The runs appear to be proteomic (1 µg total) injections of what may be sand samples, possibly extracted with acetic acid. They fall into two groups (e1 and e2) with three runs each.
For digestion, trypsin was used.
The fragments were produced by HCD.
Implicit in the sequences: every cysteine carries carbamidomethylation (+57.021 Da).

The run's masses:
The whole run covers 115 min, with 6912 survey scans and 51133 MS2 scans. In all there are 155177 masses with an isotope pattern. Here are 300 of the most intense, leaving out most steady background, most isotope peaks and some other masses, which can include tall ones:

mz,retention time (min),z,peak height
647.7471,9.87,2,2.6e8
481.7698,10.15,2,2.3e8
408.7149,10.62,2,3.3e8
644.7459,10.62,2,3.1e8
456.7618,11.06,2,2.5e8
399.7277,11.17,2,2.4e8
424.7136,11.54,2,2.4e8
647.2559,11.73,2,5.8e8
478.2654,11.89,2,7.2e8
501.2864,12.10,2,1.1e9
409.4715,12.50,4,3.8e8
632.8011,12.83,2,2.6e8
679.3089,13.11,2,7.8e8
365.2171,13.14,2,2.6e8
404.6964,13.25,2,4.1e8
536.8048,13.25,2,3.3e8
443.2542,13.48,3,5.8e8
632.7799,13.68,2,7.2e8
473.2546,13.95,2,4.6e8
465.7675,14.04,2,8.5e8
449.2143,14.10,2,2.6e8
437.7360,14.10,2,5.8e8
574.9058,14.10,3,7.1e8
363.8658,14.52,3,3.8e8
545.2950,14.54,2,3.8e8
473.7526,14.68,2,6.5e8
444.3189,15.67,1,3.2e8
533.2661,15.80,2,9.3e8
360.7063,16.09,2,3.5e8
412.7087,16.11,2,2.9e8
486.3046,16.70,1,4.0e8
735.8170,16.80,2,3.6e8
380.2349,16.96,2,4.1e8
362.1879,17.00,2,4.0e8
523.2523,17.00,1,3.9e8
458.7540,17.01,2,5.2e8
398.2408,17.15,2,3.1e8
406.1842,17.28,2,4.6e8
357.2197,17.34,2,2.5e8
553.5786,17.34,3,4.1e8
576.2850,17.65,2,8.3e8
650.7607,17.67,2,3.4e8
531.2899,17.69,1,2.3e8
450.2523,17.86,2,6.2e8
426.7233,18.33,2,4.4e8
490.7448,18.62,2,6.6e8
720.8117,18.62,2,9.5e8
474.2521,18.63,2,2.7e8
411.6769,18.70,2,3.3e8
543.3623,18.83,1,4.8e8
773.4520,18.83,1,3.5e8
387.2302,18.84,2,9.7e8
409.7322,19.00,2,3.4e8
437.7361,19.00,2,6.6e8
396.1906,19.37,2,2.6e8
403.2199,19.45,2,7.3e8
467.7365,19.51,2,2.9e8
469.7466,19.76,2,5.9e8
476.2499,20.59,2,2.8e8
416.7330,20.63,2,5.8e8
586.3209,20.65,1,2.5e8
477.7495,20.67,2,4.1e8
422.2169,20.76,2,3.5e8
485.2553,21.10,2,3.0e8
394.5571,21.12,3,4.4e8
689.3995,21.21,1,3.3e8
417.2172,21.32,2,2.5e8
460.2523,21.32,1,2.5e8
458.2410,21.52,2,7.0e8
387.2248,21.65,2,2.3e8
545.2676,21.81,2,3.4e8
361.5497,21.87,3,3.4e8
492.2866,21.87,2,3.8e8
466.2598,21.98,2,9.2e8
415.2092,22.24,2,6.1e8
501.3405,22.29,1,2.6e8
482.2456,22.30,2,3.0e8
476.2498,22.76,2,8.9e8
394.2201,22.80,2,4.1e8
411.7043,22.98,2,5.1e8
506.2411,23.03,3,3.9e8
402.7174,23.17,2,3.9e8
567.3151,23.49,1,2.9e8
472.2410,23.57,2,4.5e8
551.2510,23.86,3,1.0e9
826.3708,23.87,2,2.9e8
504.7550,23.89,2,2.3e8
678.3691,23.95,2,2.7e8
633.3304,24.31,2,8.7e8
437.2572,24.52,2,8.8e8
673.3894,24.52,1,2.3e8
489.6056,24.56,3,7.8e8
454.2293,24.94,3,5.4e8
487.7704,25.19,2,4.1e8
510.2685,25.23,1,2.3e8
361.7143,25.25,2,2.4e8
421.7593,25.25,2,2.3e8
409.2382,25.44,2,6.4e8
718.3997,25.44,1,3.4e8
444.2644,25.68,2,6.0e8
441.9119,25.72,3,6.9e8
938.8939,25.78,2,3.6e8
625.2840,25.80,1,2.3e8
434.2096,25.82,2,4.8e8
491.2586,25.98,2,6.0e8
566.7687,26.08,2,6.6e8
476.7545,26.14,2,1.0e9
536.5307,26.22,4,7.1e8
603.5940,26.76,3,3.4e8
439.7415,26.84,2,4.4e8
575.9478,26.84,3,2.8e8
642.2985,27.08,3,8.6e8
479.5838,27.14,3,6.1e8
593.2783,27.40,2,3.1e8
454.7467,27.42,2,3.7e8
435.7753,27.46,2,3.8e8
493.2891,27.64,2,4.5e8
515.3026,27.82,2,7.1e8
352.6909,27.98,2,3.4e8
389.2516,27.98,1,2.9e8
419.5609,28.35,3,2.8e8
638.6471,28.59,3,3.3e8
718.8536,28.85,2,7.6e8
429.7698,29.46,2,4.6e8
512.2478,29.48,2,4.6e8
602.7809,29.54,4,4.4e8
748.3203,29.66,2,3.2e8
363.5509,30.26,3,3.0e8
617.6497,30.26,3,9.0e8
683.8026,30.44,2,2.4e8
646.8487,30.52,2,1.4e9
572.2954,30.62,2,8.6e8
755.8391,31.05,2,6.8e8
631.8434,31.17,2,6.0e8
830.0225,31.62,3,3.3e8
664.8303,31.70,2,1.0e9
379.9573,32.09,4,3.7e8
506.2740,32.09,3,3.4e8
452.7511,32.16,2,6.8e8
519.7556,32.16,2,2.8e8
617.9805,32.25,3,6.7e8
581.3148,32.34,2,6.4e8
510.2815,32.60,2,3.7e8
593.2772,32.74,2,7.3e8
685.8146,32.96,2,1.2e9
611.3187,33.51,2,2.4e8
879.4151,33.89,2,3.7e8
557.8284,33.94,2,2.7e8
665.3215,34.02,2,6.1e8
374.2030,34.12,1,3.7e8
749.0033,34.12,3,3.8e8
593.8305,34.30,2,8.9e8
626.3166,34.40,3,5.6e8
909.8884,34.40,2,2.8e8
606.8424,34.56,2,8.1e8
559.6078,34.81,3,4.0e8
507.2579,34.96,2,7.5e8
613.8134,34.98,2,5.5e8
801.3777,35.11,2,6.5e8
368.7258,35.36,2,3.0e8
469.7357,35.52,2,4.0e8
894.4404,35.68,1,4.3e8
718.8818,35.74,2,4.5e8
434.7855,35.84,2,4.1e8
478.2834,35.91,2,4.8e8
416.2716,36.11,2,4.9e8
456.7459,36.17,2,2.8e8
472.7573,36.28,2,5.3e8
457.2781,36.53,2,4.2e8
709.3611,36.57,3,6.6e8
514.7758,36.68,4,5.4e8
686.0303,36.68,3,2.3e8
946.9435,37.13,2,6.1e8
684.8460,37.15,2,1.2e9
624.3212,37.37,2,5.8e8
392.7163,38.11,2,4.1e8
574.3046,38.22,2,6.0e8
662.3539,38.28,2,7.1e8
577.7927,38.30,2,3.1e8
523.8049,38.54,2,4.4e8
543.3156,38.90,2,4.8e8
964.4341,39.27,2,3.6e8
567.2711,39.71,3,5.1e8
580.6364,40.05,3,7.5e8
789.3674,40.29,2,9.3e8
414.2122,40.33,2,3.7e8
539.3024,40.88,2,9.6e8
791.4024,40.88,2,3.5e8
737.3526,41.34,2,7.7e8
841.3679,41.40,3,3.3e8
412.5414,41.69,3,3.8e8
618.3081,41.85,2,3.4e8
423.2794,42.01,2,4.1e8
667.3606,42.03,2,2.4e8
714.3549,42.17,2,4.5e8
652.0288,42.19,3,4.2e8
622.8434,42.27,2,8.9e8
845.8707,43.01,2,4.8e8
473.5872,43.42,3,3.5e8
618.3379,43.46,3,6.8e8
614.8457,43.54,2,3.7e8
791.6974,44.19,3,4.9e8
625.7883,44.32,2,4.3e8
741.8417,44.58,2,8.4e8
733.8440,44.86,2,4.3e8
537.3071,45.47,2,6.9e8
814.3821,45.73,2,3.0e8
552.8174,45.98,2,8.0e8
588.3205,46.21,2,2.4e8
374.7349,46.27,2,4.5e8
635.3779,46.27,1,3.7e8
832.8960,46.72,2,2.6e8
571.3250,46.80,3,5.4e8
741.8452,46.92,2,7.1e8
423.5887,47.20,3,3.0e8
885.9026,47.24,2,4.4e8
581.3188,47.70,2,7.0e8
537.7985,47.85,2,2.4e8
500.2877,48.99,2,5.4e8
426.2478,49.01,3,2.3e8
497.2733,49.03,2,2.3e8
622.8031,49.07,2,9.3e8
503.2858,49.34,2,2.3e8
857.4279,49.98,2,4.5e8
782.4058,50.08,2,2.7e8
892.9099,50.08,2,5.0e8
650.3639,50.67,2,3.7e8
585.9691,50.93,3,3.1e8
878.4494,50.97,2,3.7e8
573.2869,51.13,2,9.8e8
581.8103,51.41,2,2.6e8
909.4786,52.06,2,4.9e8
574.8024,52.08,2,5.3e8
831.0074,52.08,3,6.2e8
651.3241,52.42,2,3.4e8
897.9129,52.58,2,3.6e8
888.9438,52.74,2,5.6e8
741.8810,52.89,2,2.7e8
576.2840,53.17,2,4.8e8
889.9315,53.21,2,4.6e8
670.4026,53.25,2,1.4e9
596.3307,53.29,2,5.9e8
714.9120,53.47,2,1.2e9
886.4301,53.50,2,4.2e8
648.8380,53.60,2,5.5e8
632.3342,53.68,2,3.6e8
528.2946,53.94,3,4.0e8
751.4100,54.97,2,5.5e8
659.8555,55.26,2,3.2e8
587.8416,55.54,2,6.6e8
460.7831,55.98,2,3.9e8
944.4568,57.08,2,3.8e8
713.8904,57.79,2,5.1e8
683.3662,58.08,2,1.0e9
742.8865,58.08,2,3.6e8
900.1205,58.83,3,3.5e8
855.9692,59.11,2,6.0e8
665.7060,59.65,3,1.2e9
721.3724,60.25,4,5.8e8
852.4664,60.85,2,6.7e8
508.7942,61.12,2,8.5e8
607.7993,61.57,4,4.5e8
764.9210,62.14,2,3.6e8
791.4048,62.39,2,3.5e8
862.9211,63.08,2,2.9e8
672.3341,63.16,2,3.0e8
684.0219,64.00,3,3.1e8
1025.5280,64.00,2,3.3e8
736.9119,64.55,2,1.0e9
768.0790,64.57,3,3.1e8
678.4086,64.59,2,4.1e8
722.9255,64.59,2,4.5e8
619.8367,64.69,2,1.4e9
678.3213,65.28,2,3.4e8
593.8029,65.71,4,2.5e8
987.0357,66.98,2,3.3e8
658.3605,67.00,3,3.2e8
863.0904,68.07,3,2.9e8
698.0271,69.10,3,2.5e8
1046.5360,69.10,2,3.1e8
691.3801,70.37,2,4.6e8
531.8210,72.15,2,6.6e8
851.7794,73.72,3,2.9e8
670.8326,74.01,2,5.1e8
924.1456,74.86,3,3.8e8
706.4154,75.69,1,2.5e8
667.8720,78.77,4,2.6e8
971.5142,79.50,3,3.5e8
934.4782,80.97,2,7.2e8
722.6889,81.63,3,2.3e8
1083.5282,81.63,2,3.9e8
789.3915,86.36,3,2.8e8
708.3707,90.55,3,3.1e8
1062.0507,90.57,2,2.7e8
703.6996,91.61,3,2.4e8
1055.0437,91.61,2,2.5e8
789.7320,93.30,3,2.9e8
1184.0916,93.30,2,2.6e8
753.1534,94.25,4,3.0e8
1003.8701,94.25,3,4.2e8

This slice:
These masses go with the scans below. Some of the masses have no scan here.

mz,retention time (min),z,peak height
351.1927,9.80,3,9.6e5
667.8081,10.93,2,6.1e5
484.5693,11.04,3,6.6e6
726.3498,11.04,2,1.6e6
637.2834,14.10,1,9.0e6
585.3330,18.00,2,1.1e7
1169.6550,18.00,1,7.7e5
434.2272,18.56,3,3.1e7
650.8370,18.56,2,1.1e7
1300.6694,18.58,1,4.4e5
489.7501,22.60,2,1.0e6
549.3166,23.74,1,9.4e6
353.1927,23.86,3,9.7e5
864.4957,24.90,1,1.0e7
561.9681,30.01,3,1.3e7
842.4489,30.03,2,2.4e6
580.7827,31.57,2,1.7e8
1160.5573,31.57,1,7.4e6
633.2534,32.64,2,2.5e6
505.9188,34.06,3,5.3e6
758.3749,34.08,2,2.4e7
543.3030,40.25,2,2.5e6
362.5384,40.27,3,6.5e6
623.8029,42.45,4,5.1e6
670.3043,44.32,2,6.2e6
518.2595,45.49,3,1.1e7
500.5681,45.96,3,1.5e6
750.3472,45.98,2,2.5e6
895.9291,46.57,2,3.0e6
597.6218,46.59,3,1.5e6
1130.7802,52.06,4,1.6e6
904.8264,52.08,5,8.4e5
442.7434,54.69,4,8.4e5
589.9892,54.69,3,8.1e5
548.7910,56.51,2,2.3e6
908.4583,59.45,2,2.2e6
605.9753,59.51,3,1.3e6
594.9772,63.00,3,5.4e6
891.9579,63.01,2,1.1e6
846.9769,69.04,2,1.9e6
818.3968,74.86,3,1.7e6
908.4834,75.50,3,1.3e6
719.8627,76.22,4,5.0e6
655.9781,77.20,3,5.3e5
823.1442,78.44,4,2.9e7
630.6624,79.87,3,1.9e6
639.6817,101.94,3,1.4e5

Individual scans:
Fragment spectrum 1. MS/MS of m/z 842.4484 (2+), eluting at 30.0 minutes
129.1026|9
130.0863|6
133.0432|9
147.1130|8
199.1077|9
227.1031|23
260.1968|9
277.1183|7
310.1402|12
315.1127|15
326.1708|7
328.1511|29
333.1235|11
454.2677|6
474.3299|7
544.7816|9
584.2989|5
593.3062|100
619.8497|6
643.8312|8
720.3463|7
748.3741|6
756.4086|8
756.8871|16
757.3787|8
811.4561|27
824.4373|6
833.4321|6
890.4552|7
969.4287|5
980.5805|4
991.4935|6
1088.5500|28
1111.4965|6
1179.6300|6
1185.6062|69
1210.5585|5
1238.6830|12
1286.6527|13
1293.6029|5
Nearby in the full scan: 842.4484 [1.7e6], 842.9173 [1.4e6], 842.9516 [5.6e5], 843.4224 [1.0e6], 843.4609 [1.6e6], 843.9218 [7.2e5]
Potential peptides:
1. ATCIGSNHQAAVTLLK (near certain)
Identified fragments: b3-H2O+ at 315.1127, y12+ at 1238.6830, b3+ at 333.1235, y1-H2O+ at 129.1026, immonium C(cam) at 133.0432, y2+ at 260.1968, y14++ at 756.4086, y1+ at 147.1130, y4+ at 474.3299, b11+ at 1111.4965, y12++ at 619.8497, y1-NH3+ at 130.0863, precursor-H2O++ at 833.4321, b12+ at 1210.5585, b13-H2O+ at 1293.6029, b9+ at 969.4287, y9+ at 980.5805
Likely also present: TAPETPPTGITCANVR, charge 2, m/z 842.92; its peaks: y6+ at 720.3463, y8+ at 890.4552, y9+ at 991.4935, y10+ at 1088.5500, y11+ at 1185.6062, y12+ at 1286.6527

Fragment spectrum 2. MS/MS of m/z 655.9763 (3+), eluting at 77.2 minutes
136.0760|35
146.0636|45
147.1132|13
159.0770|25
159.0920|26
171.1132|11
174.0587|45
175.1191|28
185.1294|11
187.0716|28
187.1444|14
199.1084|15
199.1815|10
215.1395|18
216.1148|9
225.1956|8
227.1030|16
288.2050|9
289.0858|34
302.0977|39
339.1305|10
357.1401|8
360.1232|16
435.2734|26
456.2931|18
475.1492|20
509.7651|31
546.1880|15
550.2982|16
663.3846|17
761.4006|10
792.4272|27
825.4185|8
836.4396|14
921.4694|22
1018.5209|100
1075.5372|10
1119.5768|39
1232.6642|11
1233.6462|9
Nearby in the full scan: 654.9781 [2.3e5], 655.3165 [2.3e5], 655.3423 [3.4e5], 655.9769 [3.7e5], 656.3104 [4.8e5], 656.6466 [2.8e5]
Potential peptides:
1. [Acetyl]-MDADASTITPEELDFIR (near certain)
Identified fragments: y8+ at 1018.5209, b1+ at 174.0587, a1+ at 146.0636, int(DAD) at 302.0977, y9+ at 1119.5768, b2+ at 289.0858, y8++ at 509.7651, int(DA) at 187.0716, y1+ at 175.1191, y6+ at 792.4272, y3+ at 435.2734, int(AS) at 159.0770, y7+ at 921.4694, b4+ at 475.1492, int(TI) at 215.1395, y5+ at 663.3846, y4+ at 550.2982, b3+ at 360.1232, int(PE) at 227.1030, int(TP) at 199.1084, b5+ at 546.1880, int(TI-CO) at 187.1444, int(TP-CO) at 171.1132, y10+ at 1232.6642, y2+ at 288.2050

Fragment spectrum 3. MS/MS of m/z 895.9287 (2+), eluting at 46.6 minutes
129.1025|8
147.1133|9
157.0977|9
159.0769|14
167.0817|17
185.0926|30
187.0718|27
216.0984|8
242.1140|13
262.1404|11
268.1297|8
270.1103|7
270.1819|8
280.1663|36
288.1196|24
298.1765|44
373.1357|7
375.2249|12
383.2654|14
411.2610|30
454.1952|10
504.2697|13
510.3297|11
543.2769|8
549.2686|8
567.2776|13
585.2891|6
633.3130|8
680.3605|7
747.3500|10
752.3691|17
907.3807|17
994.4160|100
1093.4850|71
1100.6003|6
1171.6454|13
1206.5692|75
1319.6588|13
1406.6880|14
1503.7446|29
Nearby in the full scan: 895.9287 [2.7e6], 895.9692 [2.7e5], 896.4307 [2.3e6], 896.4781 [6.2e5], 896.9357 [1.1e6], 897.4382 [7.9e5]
Potential peptides:
1. DATPSILVSCNEELDK (near certain)
Identified fragments: y8+ at 994.4160, y10+ at 1206.5692, y9+ at 1093.4850, int(PSI) at 298.1765, int(PSI-H2O) at 280.1663, int(PS) at 185.0926, int(PSIL) at 411.2610, y13+ at 1503.7446, b2+ at 187.0718, b3+ at 288.1196, int(PS-H2O) at 167.0817, y7+ at 907.3807, y13++ at 752.3691, a2+ at 159.0769, y12+ at 1406.6880, y11+ at 1319.6588, b6-H2O+ at 567.2776, y4+ at 504.2697, y3+ at 375.2249, y2+ at 262.1404, int(PSILV) at 510.3297, b5-H2O+ at 454.1952, y6+ at 747.3500, int(PS-CO) at 157.0977, y1+ at 147.1133, y5+ at 633.3130, y1-H2O+ at 129.1025, b7-H2O+ at 680.3605, b3-H2O+ at 270.1103, int(NEE) at 373.1357, b6+ at 585.2891

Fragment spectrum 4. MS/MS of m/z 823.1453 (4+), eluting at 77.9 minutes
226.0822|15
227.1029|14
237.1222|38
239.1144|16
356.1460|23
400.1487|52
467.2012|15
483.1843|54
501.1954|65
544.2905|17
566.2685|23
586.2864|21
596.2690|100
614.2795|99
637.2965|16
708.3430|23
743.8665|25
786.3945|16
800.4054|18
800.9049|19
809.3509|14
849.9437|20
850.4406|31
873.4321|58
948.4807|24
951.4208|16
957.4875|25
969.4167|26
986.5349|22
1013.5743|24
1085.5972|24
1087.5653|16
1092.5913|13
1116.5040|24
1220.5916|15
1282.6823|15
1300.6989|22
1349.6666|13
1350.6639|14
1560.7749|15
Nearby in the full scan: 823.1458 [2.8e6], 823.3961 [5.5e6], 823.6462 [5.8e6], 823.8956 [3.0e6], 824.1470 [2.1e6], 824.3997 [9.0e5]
Potential peptides: no confident match

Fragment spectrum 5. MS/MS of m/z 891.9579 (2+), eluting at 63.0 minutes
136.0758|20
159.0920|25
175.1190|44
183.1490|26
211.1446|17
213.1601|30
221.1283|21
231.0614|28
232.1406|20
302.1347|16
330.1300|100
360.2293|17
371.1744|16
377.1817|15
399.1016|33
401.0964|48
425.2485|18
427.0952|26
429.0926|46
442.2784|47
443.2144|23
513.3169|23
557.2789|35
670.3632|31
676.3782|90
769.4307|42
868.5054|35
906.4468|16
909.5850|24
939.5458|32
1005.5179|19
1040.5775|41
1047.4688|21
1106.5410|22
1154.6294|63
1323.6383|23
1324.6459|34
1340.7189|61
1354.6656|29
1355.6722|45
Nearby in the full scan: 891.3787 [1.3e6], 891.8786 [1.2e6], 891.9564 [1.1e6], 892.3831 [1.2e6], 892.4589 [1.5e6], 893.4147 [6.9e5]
Potential peptides:
1. DDVIWNTAVVISHTGR (very likely)
Identified fragments: b3+ at 330.1300, y11+ at 1154.6294, y12+ at 1340.7189, y1+ at 175.1190, y7+ at 769.4307, y10+ at 1040.5775, y8+ at 868.5054, y5+ at 557.2789, y9+ at 939.5458, y6+ at 670.3632, int(VI) at 213.1601, b2+ at 231.0614, immonium W at 159.0920, b4+ at 443.2144, y2+ at 232.1406, a3+ at 302.1347

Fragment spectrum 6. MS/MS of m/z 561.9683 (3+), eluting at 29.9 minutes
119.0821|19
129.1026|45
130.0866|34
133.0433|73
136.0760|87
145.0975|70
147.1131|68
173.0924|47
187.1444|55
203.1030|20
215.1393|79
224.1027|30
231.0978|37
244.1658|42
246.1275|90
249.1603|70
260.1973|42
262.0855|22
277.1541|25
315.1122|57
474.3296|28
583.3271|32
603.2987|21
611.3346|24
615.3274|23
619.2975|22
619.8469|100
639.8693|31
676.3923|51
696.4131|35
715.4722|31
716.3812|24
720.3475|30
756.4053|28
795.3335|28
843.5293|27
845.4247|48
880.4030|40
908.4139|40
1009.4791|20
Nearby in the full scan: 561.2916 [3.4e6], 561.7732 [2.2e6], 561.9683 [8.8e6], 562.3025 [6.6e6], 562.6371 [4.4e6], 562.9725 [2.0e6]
Same neutral mass as scan 1, at another charge and at about the same time. Recurring here: scan 1's y1+, y2+, y4+, y12++ and y14++.
Potential peptides:
1. ATCIGSNHQAAVTLLK (near certain)
Identified fragments: y12++ at 619.8469, immonium C(cam) at 133.0433, a2+ at 145.0975, y1+ at 147.1131, b3-H2O+ at 315.1122, y3++ at 187.1444, y13++ at 676.3923, b2+ at 173.0924, y1-H2O+ at 129.1026, y2+ at 260.1973, y1-NH3+ at 130.0866, y7+ at 715.4722, y14++ at 756.4053, y4+ at 474.3296, y8+ at 843.5293, y12-NH3++ at 611.3346

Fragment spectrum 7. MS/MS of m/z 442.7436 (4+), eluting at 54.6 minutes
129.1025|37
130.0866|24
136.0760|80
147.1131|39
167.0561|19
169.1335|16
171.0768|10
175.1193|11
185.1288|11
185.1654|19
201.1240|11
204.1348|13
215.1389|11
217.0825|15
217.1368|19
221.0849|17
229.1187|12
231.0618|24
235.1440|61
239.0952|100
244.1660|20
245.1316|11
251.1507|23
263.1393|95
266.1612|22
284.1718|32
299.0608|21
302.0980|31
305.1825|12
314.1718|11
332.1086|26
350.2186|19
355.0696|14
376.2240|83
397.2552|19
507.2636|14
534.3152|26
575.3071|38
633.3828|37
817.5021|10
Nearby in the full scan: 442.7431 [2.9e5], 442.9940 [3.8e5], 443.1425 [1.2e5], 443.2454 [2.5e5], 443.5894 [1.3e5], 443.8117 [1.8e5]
Potential peptides:
1. YVLMITDDAIVHLHK (near certain)
Identified fragments: b2+ at 263.1393, b3+ at 376.2240, immonium Y at 136.0760, a2+ at 235.1440, y1+ at 147.1131, y5+ at 633.3828, y1-H2O+ at 129.1025, y2+ at 284.1718, int(DDA) at 302.0980, int(TDD) at 332.1086, y4+ at 534.3152, int(DD) at 231.0618, y1-NH3+ at 130.0866, int(HL) at 251.1507, y2-H2O+ at 266.1612, y3+ at 397.2552, int(IVH) at 350.2186, int(TD) at 217.0825, b4+ at 507.2636, b2-H2O+ at 245.1316, int(IT) at 215.1389, int(AI) at 185.1288, y7+ at 817.5021

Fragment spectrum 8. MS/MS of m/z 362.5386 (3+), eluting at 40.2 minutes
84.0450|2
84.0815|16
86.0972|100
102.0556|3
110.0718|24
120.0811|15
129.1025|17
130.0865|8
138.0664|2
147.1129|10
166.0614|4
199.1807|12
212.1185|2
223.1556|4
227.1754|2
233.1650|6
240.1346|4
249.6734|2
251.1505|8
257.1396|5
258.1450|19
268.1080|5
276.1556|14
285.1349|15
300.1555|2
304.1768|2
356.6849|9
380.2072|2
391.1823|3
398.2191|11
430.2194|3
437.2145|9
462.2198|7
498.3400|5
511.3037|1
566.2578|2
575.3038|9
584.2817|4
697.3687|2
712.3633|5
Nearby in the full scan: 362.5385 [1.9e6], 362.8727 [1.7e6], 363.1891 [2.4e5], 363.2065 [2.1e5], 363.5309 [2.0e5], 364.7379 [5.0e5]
Potential peptides:
1. LLFHLADEK (near certain)
Identified fragments: immonium L/I at 86.0972, immonium H at 110.0718, y2-H2O+ at 258.1450, y1-H2O+ at 129.1025, immonium K-NH3 at 84.0815, immonium F at 120.0811, int(FH) at 285.1349, y2+ at 276.1556, a2+ at 199.1807, int(LFH) at 398.2191, y1+ at 147.1129, int(HLAD) at 437.2145, y6++ at 356.6849, y5+ at 575.3038, y1-NH3+ at 130.0865, int(HL) at 251.1505, y4+ at 462.2198, y6+ at 712.3633, int(FH-CO) at 257.1396, int(HL-CO) at 223.1556, y7++ at 430.2194, y3+ at 391.1823, immonium E at 102.0556, immonium E-H2O at 84.0450, int(LAD) at 300.1555, b2+ at 227.1754, b4+ at 511.3037

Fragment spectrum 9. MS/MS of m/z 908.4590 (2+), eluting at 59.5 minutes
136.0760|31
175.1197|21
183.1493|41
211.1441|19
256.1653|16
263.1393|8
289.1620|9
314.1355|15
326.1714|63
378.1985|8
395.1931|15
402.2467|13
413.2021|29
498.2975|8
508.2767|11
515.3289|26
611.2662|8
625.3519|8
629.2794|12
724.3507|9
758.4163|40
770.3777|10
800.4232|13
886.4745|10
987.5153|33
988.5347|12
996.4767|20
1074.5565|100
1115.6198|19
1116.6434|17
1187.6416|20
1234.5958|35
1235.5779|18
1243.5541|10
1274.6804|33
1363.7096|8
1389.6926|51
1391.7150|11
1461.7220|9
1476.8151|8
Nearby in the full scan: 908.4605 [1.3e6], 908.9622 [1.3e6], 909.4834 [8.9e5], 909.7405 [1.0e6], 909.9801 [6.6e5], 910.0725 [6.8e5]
Potential peptides:
1. TDPIDSISTQGADILNR (near certain)
Identified fragments: y10+ at 1074.5565, int(DPI) at 326.1714, y13+ at 1389.6926, int(PI-CO) at 183.1493, y7+ at 758.4163, y12+ at 1274.6804, y9+ at 987.5153, int(PIDS) at 413.2021, y4+ at 515.3289, y1+ at 175.1197, y11+ at 1187.6416, int(PI) at 211.1441, b3+ at 314.1355, y15++ at 800.4232, y3+ at 402.2467, b6+ at 629.2794, y8+ at 886.4745, y2+ at 289.1620, b7-H2O+ at 724.3507, b6-H2O+ at 611.2662

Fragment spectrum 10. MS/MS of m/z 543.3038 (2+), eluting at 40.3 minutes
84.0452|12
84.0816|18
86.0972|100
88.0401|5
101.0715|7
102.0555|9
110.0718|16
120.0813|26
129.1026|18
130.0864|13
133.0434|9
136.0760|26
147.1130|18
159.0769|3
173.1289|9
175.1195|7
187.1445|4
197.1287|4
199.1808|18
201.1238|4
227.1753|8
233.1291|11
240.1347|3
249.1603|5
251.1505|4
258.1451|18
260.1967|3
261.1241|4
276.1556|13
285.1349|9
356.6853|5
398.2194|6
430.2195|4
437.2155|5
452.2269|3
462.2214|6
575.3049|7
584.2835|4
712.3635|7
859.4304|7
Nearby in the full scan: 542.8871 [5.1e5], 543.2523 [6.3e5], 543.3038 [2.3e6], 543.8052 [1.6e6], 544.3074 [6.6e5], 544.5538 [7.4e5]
Same neutral mass as scan 8, at another charge and at about the same time. Shared peaks include that scan's b2+, y1+, y2+, y4+, y5+, y6+, y6++ and y7++.
Potential peptides:
1. LLFHLADEK (near certain)
Identified fragments: immonium L/I at 86.0972, immonium F at 120.0813, a2+ at 199.1808, y1+ at 147.1130, y1-H2O+ at 129.1026, y2-H2O+ at 258.1451, immonium K-NH3 at 84.0816, immonium H at 110.0718, y1-NH3+ at 130.0864, y2+ at 276.1556, immonium E-H2O at 84.0452, immonium E at 102.0555, int(FH) at 285.1349, b2+ at 227.1753, y6+ at 712.3635, y7+ at 859.4304, y5+ at 575.3049, int(LFH) at 398.2194, y4+ at 462.2214, y6++ at 356.6853, int(HLAD) at 437.2155, immonium D at 88.0401, int(HL) at 251.1505, y7++ at 430.2195

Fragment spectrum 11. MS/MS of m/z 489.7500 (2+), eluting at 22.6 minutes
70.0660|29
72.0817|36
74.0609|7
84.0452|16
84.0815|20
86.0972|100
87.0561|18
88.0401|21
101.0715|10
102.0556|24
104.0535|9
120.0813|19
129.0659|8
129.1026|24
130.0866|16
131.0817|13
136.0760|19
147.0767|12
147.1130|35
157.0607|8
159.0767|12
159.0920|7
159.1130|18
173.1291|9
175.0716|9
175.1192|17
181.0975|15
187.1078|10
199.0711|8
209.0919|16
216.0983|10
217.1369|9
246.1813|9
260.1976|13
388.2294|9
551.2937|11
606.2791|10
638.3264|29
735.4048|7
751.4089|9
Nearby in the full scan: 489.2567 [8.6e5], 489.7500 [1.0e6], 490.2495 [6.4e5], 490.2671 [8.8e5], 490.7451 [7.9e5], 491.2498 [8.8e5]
Potential peptides:
1. NEEFQAIK (very likely)
Identified fragments: immonium L/I at 86.0972, y1+ at 147.1130, immonium E at 102.0556, y1-H2O+ at 129.1026, immonium K-NH3 at 84.0815, immonium F at 120.0813, a1+ at 87.0561, y1-NH3+ at 130.0866, immonium E-H2O at 84.0452, y2+ at 260.1976, immonium Q at 101.0715, a2+ at 216.0983, y6+ at 735.4048

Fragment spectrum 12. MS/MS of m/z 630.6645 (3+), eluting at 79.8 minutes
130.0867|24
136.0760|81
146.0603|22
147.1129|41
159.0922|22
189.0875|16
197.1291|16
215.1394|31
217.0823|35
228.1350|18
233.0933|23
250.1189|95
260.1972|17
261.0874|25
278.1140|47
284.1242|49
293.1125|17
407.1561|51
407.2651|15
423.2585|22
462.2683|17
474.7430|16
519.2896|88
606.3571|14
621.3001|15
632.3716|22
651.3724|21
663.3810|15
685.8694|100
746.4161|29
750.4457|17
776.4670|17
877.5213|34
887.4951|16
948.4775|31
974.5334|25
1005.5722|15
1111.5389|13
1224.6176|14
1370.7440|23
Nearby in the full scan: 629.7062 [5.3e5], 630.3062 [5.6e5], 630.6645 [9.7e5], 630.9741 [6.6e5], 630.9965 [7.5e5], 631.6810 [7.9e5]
Potential peptides:
1. NYEIPADLSHVLDYLK (near certain)
Identified fragments: y12++ at 685.8694, a2+ at 250.1189, immonium Y at 136.0760, b3+ at 407.1561, int(PAD) at 284.1242, b2+ at 278.1140, y1+ at 147.1129, b2-NH3+ at 261.0874, y8+ at 974.5334, y1-NH3+ at 130.0867, y12+ at 1370.7440, y3+ at 423.2585, y5+ at 651.3724, y6+ at 750.4457, int(YE) at 293.1125, y2+ at 260.1972, y7+ at 887.4951, int(PADLSH) at 621.3001

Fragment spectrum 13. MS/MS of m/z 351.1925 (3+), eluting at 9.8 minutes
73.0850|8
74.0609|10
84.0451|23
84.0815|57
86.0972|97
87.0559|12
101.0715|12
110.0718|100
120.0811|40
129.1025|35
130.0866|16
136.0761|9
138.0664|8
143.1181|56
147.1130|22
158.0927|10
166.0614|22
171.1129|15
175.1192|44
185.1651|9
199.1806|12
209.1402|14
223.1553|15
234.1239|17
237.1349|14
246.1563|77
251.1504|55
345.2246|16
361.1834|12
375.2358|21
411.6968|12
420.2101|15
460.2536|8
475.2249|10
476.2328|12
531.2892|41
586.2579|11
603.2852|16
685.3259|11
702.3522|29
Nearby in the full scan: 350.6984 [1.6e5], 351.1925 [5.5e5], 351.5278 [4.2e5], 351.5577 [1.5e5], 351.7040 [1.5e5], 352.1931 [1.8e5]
Potential peptides:
1. VLHVQNDAR (near certain)
Identified fragments: immonium H at 110.0718, immonium L/I at 86.0972, y2+ at 246.1563, int(LH) at 251.1504, y1+ at 175.1192, y6+ at 702.3522, immonium Q-NH3 at 84.0451, y5+ at 603.2852, y7++ at 420.2101, int(LH-CO) at 223.1553, int(HV) at 237.1349, int(HV-CO) at 209.1402, y7-NH3++ at 411.6968, y3+ at 361.1834, immonium N at 87.0559, immonium Q at 101.0715, y5-NH3+ at 586.2579, y6-NH3+ at 685.3259, y1-NH3+ at 158.0927, y4+ at 475.2249, a2+ at 185.1651

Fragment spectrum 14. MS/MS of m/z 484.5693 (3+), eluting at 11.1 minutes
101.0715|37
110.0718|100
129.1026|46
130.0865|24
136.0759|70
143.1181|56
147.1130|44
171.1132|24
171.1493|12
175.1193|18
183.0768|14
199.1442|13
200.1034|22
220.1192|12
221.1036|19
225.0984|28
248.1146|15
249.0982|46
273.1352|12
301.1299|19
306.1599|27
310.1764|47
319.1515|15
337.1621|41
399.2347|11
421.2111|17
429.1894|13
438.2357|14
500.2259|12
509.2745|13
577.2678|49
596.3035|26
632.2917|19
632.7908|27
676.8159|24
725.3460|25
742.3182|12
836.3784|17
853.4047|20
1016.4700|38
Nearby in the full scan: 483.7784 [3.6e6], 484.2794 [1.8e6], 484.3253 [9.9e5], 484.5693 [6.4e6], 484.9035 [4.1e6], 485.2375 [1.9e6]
Potential peptides:
1. VAQHYQESAQYK (near certain)
Identified fragments: immonium H at 110.0718, immonium Y at 136.0759, a2+ at 143.1181, y9++ at 577.2678, y2+ at 310.1764, y1-H2O+ at 129.1026, y1+ at 147.1130, int(AQH) at 337.1621, y8+ at 1016.4700, immonium Q at 101.0715, y10-H2O++ M+1 at 632.7908, y5+ at 596.3035, y6+ at 725.3460, y11++ at 676.8159, y1-NH3+ at 130.0865, b2+ at 171.1132, int(AQ) at 200.1034, y7+ at 853.4047, int(HY) at 301.1299, y10-H2O++ at 632.2917, y7-NH3+ at 836.3784, y3-NH3+ at 421.2111, y3+ at 438.2357, y4+ at 509.2745, int(QHY) at 429.1894, y8-NH3++ at 500.2259, int(HY-CO) at 273.1352

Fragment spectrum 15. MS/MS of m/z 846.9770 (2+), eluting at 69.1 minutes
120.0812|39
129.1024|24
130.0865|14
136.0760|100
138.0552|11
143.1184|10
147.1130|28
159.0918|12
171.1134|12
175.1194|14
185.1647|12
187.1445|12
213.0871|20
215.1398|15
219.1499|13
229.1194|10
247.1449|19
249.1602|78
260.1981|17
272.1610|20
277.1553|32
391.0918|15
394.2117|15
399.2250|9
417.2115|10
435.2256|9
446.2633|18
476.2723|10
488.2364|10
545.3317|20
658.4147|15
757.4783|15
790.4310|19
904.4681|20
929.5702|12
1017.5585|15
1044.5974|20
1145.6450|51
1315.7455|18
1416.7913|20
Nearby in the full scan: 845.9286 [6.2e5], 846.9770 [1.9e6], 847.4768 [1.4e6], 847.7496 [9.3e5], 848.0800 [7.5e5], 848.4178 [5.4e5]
Potential peptides:
1. YLTGLTDTAVIVDAIK (near certain)
Identified fragments: immonium Y at 136.0760, a2+ at 249.1602, y11+ at 1145.6450, b2+ at 277.1553, y1+ at 147.1130, y1-H2O+ at 129.1024, y10+ at 1044.5974, int(LTG) at 272.1610, y5+ at 545.3317, y14+ at 1416.7913, y13+ at 1315.7455, y4+ at 446.2633, y2+ at 260.1981, int(LT) at 215.1398, y6+ at 658.4147, y7+ at 757.4783, y1-NH3+ at 130.0865, y9+ at 929.5702, int(LT-CO) at 187.1445, int(GL) at 171.1134, int(GL-CO) at 143.1184, b4-H2O+ at 417.2115, b4+ at 435.2256, int(IVDA) at 399.2250

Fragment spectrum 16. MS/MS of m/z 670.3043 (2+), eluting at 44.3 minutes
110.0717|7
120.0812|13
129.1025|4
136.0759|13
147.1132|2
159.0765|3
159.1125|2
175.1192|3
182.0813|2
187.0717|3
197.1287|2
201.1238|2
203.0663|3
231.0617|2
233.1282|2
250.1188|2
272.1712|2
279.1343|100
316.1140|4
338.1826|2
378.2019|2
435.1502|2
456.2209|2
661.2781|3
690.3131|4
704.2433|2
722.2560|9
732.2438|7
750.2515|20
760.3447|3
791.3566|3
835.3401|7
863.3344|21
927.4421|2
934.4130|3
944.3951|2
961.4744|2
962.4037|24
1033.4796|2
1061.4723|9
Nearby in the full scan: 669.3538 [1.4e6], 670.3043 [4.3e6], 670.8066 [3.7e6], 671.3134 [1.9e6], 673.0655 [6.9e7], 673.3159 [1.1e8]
Potential peptides:
1. SDYCSHIVVPY (near certain)
Identified fragments: y2+ at 279.1343, b8+ at 962.4037, b7+ at 863.3344, b6+ at 750.2515, immonium Y at 136.0759, a6+ at 722.2560, b9+ at 1061.4723, immonium H at 110.0717, a7+ at 835.3401, b6-H2O+ at 732.2438, b2+ at 203.0663, a8+ at 934.4130, y1+ at 182.0813, y3+ at 378.2019, int(SHI) at 338.1826, a9+ at 1033.4796, int(VP) at 197.1287, b8-H2O+ at 944.3951

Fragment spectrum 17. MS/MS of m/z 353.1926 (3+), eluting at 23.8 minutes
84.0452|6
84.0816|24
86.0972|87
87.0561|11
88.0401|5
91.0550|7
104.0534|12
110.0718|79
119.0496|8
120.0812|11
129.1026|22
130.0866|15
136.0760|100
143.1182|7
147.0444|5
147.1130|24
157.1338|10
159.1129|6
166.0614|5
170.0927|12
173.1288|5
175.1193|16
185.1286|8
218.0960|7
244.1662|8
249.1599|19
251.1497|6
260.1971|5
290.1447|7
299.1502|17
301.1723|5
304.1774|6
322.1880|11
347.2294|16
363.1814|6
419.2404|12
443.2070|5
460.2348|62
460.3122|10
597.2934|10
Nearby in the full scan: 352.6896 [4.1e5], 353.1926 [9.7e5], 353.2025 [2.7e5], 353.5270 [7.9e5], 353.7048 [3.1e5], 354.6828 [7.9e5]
Potential peptides:
1. YIALHPGMR (near certain)
Identified fragments: immonium Y at 136.0760, immonium L/I at 86.0972, immonium H at 110.0718, y4+ at 460.2348, a2+ at 249.1599, y5++ at 299.1502, y1+ at 175.1193, immonium M at 104.0534, int(ALHP) at 419.2404, int(ALH) at 322.1880, int(IA-CO) at 157.1338, y5+ at 597.2934, int(IA) at 185.1286, int(LH) at 251.1497, y3+ at 363.1814, y4-NH3+ at 443.2070

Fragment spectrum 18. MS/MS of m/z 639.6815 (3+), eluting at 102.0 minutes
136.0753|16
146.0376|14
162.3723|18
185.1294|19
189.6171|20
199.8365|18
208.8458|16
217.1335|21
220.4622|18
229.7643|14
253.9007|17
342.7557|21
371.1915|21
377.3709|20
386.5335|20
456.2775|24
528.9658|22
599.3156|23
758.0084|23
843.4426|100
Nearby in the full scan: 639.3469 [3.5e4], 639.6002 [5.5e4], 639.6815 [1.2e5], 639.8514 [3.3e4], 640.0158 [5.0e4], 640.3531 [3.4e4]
Potential peptides:
1. LAEGIISEIFPFTGFFK with an M+1 precursor (very likely)
Identified fragments: y7+ at 843.4426, y5+ at 599.3156, b4+ at 371.1915, b2+ at 185.1294

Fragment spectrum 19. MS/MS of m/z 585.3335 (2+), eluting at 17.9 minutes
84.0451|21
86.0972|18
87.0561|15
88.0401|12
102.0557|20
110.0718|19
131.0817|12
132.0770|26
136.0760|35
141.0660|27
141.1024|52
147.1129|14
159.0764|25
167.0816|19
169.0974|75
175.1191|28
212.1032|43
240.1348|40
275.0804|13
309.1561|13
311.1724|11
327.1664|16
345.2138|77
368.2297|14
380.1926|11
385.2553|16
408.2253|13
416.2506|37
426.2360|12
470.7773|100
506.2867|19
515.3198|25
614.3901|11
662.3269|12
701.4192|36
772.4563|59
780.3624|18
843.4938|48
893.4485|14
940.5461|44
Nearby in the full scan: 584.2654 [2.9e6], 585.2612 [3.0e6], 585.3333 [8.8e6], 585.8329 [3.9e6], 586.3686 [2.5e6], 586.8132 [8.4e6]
Potential peptides:
1. ASAPAASVVAPTK (near certain)
Identified fragments: y10++ at 470.7773, y3+ at 345.2138, int(AP) at 169.0974, y8+ at 772.4563, int(AP-CO) at 141.1024, y9+ at 843.4938, y10+ at 940.5461, b3-H2O+ at 212.1032, int(APA) at 240.1348, y4+ at 416.2506, y7+ at 701.4192, b2-H2O+ at 141.0660, b2+ at 159.0764, y5+ at 515.3198, b4+ at 327.1664, y1+ at 147.1129, b4-H2O+ at 309.1561, int(PAASV) at 426.2360, a2+ at 131.0817, y6+ at 614.3901, int(APAA) at 311.1724, b5-H2O+ at 380.1926

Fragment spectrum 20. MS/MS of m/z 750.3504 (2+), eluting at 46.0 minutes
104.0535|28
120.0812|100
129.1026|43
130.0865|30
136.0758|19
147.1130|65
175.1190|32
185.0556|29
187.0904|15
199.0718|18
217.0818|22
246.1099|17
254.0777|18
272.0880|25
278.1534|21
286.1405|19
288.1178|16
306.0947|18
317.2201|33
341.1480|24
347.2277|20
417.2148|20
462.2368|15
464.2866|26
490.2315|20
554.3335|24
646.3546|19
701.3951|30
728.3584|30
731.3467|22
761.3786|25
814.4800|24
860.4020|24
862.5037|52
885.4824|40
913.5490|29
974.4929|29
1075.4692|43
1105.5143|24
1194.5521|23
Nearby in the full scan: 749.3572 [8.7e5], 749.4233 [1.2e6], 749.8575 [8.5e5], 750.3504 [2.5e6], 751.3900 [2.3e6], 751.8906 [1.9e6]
Potential peptides:
1. RVEEVDMSEFMK (very likely)
Identified fragments: immonium F at 120.0812, y1+ at 147.1130, b9+ at 1075.4692, y1-H2O+ at 129.1026, y1-NH3+ at 130.0865, b6+ at 728.3584, immonium M at 104.0535, y2+ at 278.1534

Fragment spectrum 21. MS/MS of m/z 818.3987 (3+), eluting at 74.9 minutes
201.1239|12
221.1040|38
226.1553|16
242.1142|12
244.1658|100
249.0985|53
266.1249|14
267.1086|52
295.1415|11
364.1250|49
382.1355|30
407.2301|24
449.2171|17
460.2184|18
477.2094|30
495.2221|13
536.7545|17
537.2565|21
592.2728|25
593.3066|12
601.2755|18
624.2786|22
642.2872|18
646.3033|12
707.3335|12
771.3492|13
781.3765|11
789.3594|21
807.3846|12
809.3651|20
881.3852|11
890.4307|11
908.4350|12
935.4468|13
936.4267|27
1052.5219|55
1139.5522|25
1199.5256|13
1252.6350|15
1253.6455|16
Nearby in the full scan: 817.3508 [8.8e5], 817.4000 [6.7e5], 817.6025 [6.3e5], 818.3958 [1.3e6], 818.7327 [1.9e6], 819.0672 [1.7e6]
Potential peptides:
1. EHDLFFFHQLSPGSAFWYPK (near certain)
Identified fragments: y2+ at 244.1658, y9+ at 1052.5219, b2-H2O+ at 249.0985, b2+ at 267.1086, b3-H2O+ at 364.1250, b3+ at 382.1355, b4-H2O+ at 477.2094, b7+ at 936.4267, b9-H2O++ at 592.2728, y10+ at 1139.5522, y3+ at 407.2301, b5-H2O+ at 624.2786, b6+ at 789.3594, b9++ at 601.2755, b5+ at 642.2872, int(PGSAF) at 460.2184, y2-H2O+ at 226.1553, y11+ M+1 at 1253.6455, y11+ at 1252.6350, int(HQ) at 266.1249, b4+ at 495.2221, b6-H2O+ at 771.3492, int(SPG) at 242.1142, y4+ at 593.3066, int(LS) at 201.1239, int(PGSAFW) at 646.3033, a7+ at 908.4350

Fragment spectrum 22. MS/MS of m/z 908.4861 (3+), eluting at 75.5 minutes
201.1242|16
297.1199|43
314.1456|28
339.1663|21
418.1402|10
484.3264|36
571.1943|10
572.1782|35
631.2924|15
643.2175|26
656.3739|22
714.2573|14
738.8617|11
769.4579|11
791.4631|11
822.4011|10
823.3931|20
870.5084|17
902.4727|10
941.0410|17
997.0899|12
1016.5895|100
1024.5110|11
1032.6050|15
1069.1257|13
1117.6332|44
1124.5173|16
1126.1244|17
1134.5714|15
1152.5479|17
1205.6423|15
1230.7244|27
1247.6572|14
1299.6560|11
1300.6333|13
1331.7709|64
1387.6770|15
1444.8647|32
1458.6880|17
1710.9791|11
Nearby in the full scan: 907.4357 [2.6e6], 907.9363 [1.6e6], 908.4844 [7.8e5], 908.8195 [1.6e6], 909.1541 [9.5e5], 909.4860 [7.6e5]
Potential peptides:
1. QGQCDAAIVAGAHLTLTPTAALQFLR (very likely)
Identified fragments: y9+ at 1016.5895, y12+ at 1331.7709, y10+ at 1117.6332, b3-NH3+ at 297.1199, b5-NH3+ at 572.1782, y13+ at 1444.8647, b3+ at 314.1456, y11+ at 1230.7244, b6-NH3+ at 643.2175, b12-H2O+ at 1124.5173, y20++ at 1032.6050, y23++ at 1205.6423, b13-H2O++ at 631.2924, b7-NH3+ at 714.2573, y19++ at 997.0899, b15-NH3++ at 738.8617, b21++ at 1024.5110, y14++ at 791.4631, b5-H2O+ at 571.1943, precursor-H2O+++ at 902.4727, int(CDAA) at 418.1402

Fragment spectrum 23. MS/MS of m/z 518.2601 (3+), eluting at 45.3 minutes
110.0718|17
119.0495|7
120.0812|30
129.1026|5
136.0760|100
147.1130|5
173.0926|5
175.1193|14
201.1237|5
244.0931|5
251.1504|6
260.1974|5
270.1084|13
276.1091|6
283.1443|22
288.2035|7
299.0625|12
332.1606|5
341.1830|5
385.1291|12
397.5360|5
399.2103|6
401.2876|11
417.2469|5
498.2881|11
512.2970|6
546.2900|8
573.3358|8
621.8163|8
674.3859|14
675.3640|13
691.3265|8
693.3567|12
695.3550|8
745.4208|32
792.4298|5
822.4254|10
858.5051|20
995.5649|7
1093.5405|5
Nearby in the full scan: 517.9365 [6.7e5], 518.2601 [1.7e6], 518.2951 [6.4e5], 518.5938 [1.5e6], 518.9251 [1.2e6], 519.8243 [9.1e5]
Potential peptides:
1. YFSCHLATGDLLR (near certain)
Identified fragments: immonium Y at 136.0760, y7+ at 745.4208, immonium F at 120.0812, a2+ at 283.1443, y8+ at 858.5051, immonium H at 110.0718, y1+ at 175.1193, y6+ at 674.3859, int(SCH) at 385.1291, y9++ at 498.2881, y3+ at 401.2876, y12++ at 695.3550, y11++ at 621.8163, y5+ at 573.3358, y9+ at 995.5649, y2+ at 288.2035, int(HL) at 251.1504, int(AT) at 173.0926

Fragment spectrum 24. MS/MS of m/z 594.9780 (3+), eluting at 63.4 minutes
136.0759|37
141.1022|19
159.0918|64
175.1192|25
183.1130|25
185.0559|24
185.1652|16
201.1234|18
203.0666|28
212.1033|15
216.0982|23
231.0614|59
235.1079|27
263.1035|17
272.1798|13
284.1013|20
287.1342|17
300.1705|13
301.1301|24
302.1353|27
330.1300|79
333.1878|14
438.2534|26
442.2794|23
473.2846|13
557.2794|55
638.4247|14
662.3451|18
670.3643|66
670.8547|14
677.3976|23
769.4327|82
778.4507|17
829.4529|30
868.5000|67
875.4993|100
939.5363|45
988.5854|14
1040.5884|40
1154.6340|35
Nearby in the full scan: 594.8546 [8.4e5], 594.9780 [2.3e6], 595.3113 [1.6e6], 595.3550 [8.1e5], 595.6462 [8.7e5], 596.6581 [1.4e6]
The same neutral mass as scan 5, at another charge and at about the same time. The peaks in common include scan 5's y1+, y5+, y6+, y7+, y8+, y9+, y10+ and y11+.
Potential peptides:
1. DDVIWNTAVVISHTGR (near certain)
Identified fragments: y7+ at 769.4327, b3+ at 330.1300, y8+ at 868.5000, y6+ at 670.3643, immonium W at 159.0918, b2+ at 231.0614, y5+ at 557.2794, y9+ at 939.5363, y10+ at 1040.5884, y11+ at 1154.6340, a2+ at 203.0666, a3+ at 302.1353, y1+ at 175.1192, int(IS-H2O) at 183.1130, int(WN) at 301.1301, int(NT) at 216.0982, y12-NH3++ at 662.3451, int(IS) at 201.1234, int(NTA) at 287.1342, y3+ at 333.1878, y12++ at 670.8547, int(IW) at 300.1705

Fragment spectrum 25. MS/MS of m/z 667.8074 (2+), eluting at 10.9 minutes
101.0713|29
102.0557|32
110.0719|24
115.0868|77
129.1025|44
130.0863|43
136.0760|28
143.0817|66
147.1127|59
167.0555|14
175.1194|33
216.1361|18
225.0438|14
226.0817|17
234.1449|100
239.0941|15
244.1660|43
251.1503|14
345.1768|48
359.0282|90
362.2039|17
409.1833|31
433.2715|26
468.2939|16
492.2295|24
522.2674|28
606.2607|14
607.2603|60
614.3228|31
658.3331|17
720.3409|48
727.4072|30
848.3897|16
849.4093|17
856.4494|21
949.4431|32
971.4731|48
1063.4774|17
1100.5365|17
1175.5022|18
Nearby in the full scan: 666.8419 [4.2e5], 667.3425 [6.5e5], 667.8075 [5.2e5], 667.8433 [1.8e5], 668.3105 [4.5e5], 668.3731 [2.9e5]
Potential peptides:
1. AAENTQIDEESK (near certain)
Identified fragments: y2+ at 234.1449, a2+ at 115.0868, b2+ at 143.0817, y5+ at 607.2603, y1+ at 147.1127, y6+ at 720.3409, y3-H2O+ at 345.1768, y1-H2O+ at 129.1025, y1-NH3+ at 130.0863, immonium E at 102.0557, y8+ at 949.4431, immonium Q at 101.0713, y4+ at 492.2295, y10-NH3+ at 1175.5022, y2-H2O+ at 216.1361, y9+ at 1063.4774, y7+ at 848.3897

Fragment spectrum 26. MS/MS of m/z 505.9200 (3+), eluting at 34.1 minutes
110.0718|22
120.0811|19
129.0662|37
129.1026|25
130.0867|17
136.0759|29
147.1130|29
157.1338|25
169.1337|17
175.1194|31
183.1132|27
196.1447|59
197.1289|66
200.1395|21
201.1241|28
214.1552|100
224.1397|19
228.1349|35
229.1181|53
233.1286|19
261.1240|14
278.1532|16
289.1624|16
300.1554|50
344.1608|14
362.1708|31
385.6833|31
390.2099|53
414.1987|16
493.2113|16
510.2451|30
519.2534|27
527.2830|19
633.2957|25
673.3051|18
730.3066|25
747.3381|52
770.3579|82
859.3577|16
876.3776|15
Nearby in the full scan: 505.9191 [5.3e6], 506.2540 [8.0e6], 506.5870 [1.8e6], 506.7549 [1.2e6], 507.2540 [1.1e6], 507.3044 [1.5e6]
Potential peptides:
1. LDAINLENNETNR (near certain)
Identified fragments: y3+ at 390.2099, b2+ at 229.1181, y6+ at 747.3381, b3+ at 300.1554, y1+ at 175.1194, a2+ at 201.1241, y4+ at 519.2534, y5+ at 633.2957, y6-NH3+ at 730.3066, b5+ at 527.2830, int(DAIN) at 414.1987, y2+ at 289.1624, y7-NH3+ at 859.3577, y7+ at 876.3776

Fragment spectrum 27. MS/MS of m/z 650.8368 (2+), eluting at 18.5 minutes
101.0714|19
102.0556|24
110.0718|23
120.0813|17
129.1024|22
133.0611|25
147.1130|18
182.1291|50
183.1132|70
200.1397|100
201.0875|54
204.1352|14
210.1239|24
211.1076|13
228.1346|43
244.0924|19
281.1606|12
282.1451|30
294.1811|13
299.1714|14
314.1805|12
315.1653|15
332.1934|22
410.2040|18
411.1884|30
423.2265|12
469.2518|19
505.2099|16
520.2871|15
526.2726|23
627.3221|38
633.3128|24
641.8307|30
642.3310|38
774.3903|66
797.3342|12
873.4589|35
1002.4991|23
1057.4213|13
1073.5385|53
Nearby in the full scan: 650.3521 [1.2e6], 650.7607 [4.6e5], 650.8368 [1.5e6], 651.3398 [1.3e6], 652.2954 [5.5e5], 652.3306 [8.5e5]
Potential peptides:
1. QVAEVFTGHQGK (near certain)
Identified fragments: a2+ at 200.1397, y7+ at 774.3903, int(AE) at 201.0875, y10+ at 1073.5385, b2+ at 228.1346, y6+ at 627.3221, precursor-H2O++ M+1 at 642.3310, y8+ at 873.4589, b4-NH3+ at 411.1884, b3-NH3+ at 282.1451, precursor-H2O++ at 641.8307, immonium E at 102.0556, b2-H2O+ at 210.1239, y9+ at 1002.4991, y5+ at 526.2726, immonium H at 110.0718, y3+ at 332.1934, y1-H2O+ at 129.1024, y4+ at 469.2518, a1+ at 101.0714, b4-H2O+ at 410.2040, y1+ at 147.1130, immonium F at 120.0813, y3-NH3+ at 315.1653, b3+ at 299.1714, y2+ at 204.1352, b2-NH3+ at 211.1076, y3-H2O+ at 314.1805, b3-H2O+ at 281.1606

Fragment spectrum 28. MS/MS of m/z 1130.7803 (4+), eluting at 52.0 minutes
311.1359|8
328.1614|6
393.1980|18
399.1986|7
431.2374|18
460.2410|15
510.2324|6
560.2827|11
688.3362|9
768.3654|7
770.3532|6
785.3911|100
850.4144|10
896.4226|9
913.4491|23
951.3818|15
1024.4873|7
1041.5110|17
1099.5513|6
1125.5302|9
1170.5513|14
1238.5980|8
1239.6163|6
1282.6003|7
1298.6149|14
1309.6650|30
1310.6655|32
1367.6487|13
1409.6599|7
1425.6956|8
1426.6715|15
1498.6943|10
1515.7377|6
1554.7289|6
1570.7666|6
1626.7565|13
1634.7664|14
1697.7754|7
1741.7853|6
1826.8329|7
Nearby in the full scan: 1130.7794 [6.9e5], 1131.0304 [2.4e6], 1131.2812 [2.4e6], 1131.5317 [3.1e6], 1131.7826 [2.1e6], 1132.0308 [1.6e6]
Potential peptides:
1. AQAFWQQHQLEMQAQTQQAQAQAQWQQQEQQPQEQQR (very likely)
Identified fragments: y6+ at 785.3911, y7+ at 913.4491, y6++ at 393.1980, y3+ at 431.2374, y8+ at 1041.5110, y11+ at 1426.6715, y9+ at 1170.5513, y10+ at 1298.6149, b13+ at 1626.7565, b11+ at 1367.6487, y4+ at 560.2827, b12+ at 1498.6943, y7-NH3+ at 896.4226, b9+ at 1125.5302, y5+ at 688.3362, b10+ at 1238.5980, y6-NH3+ at 768.3654, y8-NH3+ at 1024.4873, b22-NH3++ at 1282.6003, y11-NH3+ at 1409.6599, int(QAQA) at 399.1986, b14+ at 1697.7754, y12+ at 1554.7289, int(QAQ) at 328.1614

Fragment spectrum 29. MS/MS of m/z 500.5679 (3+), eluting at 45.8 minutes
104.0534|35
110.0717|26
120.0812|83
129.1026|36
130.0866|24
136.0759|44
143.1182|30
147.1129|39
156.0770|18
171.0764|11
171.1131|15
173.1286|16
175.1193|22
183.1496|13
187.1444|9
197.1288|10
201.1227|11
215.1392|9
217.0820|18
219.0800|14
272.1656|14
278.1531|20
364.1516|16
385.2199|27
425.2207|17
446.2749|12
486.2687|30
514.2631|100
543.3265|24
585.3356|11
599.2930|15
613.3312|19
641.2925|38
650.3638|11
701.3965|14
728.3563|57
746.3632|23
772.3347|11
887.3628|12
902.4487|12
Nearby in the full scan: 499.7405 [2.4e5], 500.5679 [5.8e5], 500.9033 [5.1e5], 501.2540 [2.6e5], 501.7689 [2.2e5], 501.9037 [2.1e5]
Same neutral mass as scan 20, at another charge and at about the same time. Recurring here: scan 20's b6+, y1+ and y2+.
Potential peptides:
1. RVEEVDMSEFMK (near certain)
Identified fragments: b4+ at 514.2631, immonium F at 120.0812, b6+ at 728.3563, y1+ at 147.1129, y5+ at 641.2925, y1-H2O+ at 129.1026, immonium M at 104.0534, a4+ at 486.2687, b3+ at 385.2199, y1-NH3+ at 130.0866, y2+ at 278.1531, b5+ at 613.3312, int(SE) at 217.0820, y3+ at 425.2207, int(SEF) at 364.1516, int(MS) at 219.0800, y7+ at 887.3628, y6+ at 772.3347, a5+ at 585.3356

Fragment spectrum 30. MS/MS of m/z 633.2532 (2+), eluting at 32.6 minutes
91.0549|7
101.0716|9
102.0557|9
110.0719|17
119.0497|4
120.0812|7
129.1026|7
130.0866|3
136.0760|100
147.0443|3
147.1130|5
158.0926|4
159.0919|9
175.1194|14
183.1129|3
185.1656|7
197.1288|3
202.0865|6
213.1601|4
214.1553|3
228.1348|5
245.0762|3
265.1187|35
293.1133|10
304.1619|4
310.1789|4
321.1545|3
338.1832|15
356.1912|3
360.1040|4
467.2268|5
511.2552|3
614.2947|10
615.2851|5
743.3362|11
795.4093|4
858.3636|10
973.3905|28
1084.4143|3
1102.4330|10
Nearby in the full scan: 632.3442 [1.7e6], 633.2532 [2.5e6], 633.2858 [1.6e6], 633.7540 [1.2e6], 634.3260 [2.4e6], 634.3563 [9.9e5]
Potential peptides:
1. YEDDEFEYR (near certain)
Identified fragments: immonium Y at 136.0760, a2+ at 265.1187, y7+ at 973.3905, y2+ at 338.1832, y1+ at 175.1194, y5+ at 743.3362, y8+ at 1102.4330, y4+ at 614.2947, y6+ at 858.3636, b2+ at 293.1133, immonium E at 102.0557, immonium F at 120.0812, y3+ at 467.2268, int(EDD) at 360.1040, y1-NH3+ at 158.0926, y8-H2O+ at 1084.4143, int(ED) at 245.0762, y2-NH3+ at 321.1545

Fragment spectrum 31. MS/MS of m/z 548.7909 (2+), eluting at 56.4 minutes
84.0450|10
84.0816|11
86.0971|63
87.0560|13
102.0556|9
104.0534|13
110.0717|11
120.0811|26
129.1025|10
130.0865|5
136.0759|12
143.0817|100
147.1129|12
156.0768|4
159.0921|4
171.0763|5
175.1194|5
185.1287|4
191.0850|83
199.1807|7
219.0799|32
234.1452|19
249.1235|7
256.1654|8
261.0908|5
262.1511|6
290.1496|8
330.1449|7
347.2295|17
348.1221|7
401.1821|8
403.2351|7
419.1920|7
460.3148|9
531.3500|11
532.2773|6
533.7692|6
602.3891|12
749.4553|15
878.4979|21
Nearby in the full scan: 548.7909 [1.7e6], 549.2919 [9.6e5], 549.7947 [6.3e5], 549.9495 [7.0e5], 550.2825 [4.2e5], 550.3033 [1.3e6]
Potential peptides:
1. SMEFAALLSK (near certain)
Identified fragments: int(AA) at 143.0817, a2+ at 191.0850, immonium L/I at 86.0971, b2+ at 219.0799, immonium F at 120.0811, y8+ at 878.4979, y2+ at 234.1452, y3+ at 347.2295, y7+ at 749.4553, immonium M at 104.0534, y1+ at 147.1129, y6+ at 602.3891, y5+ at 531.3500, immonium K-NH3 at 84.0816, immonium E-H2O at 84.0450, y1-H2O+ at 129.1025, y4+ at 460.3148, immonium E at 102.0556, int(FAA) at 290.1496, int(AAL) at 256.1654, b3+ at 348.1221, int(FAAL) at 403.2351, int(EFAA) at 419.1920, y1-NH3+ at 130.0865, int(ME) at 261.0908, int(AL) at 185.1287

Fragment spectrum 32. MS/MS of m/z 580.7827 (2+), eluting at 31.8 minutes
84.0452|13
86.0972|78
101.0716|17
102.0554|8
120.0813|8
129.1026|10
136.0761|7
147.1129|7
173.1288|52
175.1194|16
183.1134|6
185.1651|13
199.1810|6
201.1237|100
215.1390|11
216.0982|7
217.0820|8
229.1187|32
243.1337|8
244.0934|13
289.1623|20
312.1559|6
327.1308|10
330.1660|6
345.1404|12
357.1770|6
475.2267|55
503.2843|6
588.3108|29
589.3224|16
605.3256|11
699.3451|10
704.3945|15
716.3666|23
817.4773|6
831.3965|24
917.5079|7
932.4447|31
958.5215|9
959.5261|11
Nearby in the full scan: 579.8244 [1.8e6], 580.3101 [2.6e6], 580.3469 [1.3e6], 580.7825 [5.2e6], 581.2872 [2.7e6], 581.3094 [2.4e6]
Potential peptides:
1. DLTDQLGEGGR (near certain)
Identified fragments: a2+ at 201.1237, immonium L/I at 86.0972, y5+ at 475.2267, b2+ at 229.1187, y9+ at 932.4447, y6+ at 588.3108, y8+ at 831.3965, y7+ at 716.3666, y3+ at 289.1623, immonium Q at 101.0716, y1+ at 175.1194, int(DQ) at 244.0934, immonium E-H2O at 84.0452, int(TDQ) at 345.1404, int(LT) at 215.1390, y7-NH3+ at 699.3451, int(TDQ-H2O) at 327.1308, immonium E at 102.0554, int(TD) at 217.0820, int(DQ-CO) at 216.0982, b3-H2O+ at 312.1559, int(DQL) at 357.1770, b3+ at 330.1660

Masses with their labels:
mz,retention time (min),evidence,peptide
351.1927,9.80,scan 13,VLHVQNDAR
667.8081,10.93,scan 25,AAENTQIDEESK
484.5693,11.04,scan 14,VAQHYQESAQYK
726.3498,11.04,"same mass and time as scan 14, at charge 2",VAQHYQESAQYK
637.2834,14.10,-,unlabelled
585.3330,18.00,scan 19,ASAPAASVVAPTK
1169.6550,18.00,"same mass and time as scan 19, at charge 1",ASAPAASVVAPTK
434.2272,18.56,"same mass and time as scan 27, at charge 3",QVAEVFTGHQGK
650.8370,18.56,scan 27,QVAEVFTGHQGK
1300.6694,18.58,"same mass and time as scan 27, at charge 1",QVAEVFTGHQGK
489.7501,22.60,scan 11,NEEFQAIK
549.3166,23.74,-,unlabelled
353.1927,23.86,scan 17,YIALHPGMR
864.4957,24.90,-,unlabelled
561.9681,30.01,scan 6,ATCIGSNHQAAVTLLK
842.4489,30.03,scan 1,ATCIGSNHQAAVTLLK
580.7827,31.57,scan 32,DLTDQLGEGGR
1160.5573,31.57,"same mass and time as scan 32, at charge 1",DLTDQLGEGGR
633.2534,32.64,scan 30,YEDDEFEYR
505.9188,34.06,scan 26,LDAINLENNETNR
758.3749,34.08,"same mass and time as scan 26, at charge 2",LDAINLENNETNR
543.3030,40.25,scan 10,LLFHLADEK
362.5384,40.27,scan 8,LLFHLADEK
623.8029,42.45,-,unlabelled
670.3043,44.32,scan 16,SDYCSHIVVPY
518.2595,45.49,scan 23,YFSCHLATGDLLR
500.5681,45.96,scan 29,RVEEVDMSEFMK
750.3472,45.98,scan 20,RVEEVDMSEFMK
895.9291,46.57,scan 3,DATPSILVSCNEELDK
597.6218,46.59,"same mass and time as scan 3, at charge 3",DATPSILVSCNEELDK
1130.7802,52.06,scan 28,AQAFWQQHQLEMQAQTQQAQAQAQWQQQEQQPQEQQR
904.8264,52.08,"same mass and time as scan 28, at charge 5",AQAFWQQHQLEMQAQTQQAQAQAQWQQQEQQPQEQQR
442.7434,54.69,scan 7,YVLMITDDAIVHLHK
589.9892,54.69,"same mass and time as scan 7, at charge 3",YVLMITDDAIVHLHK
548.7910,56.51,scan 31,SMEFAALLSK
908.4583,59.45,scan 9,TDPIDSISTQGADILNR
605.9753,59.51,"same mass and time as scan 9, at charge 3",TDPIDSISTQGADILNR
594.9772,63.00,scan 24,DDVIWNTAVVISHTGR
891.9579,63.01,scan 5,DDVIWNTAVVISHTGR
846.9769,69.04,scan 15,YLTGLTDTAVIVDAIK
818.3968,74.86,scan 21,EHDLFFFHQLSPGSAFWYPK
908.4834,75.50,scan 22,QGQCDAAIVAGAHLTLTPTAALQFLR
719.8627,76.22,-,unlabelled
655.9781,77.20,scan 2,[Acetyl]-MDADASTITPEELDFIR
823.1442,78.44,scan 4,unlabelled
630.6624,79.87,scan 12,NYEIPADLSHVLDYLK
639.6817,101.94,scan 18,LAEGIISEIFPFTGFFK with an M+1 precursor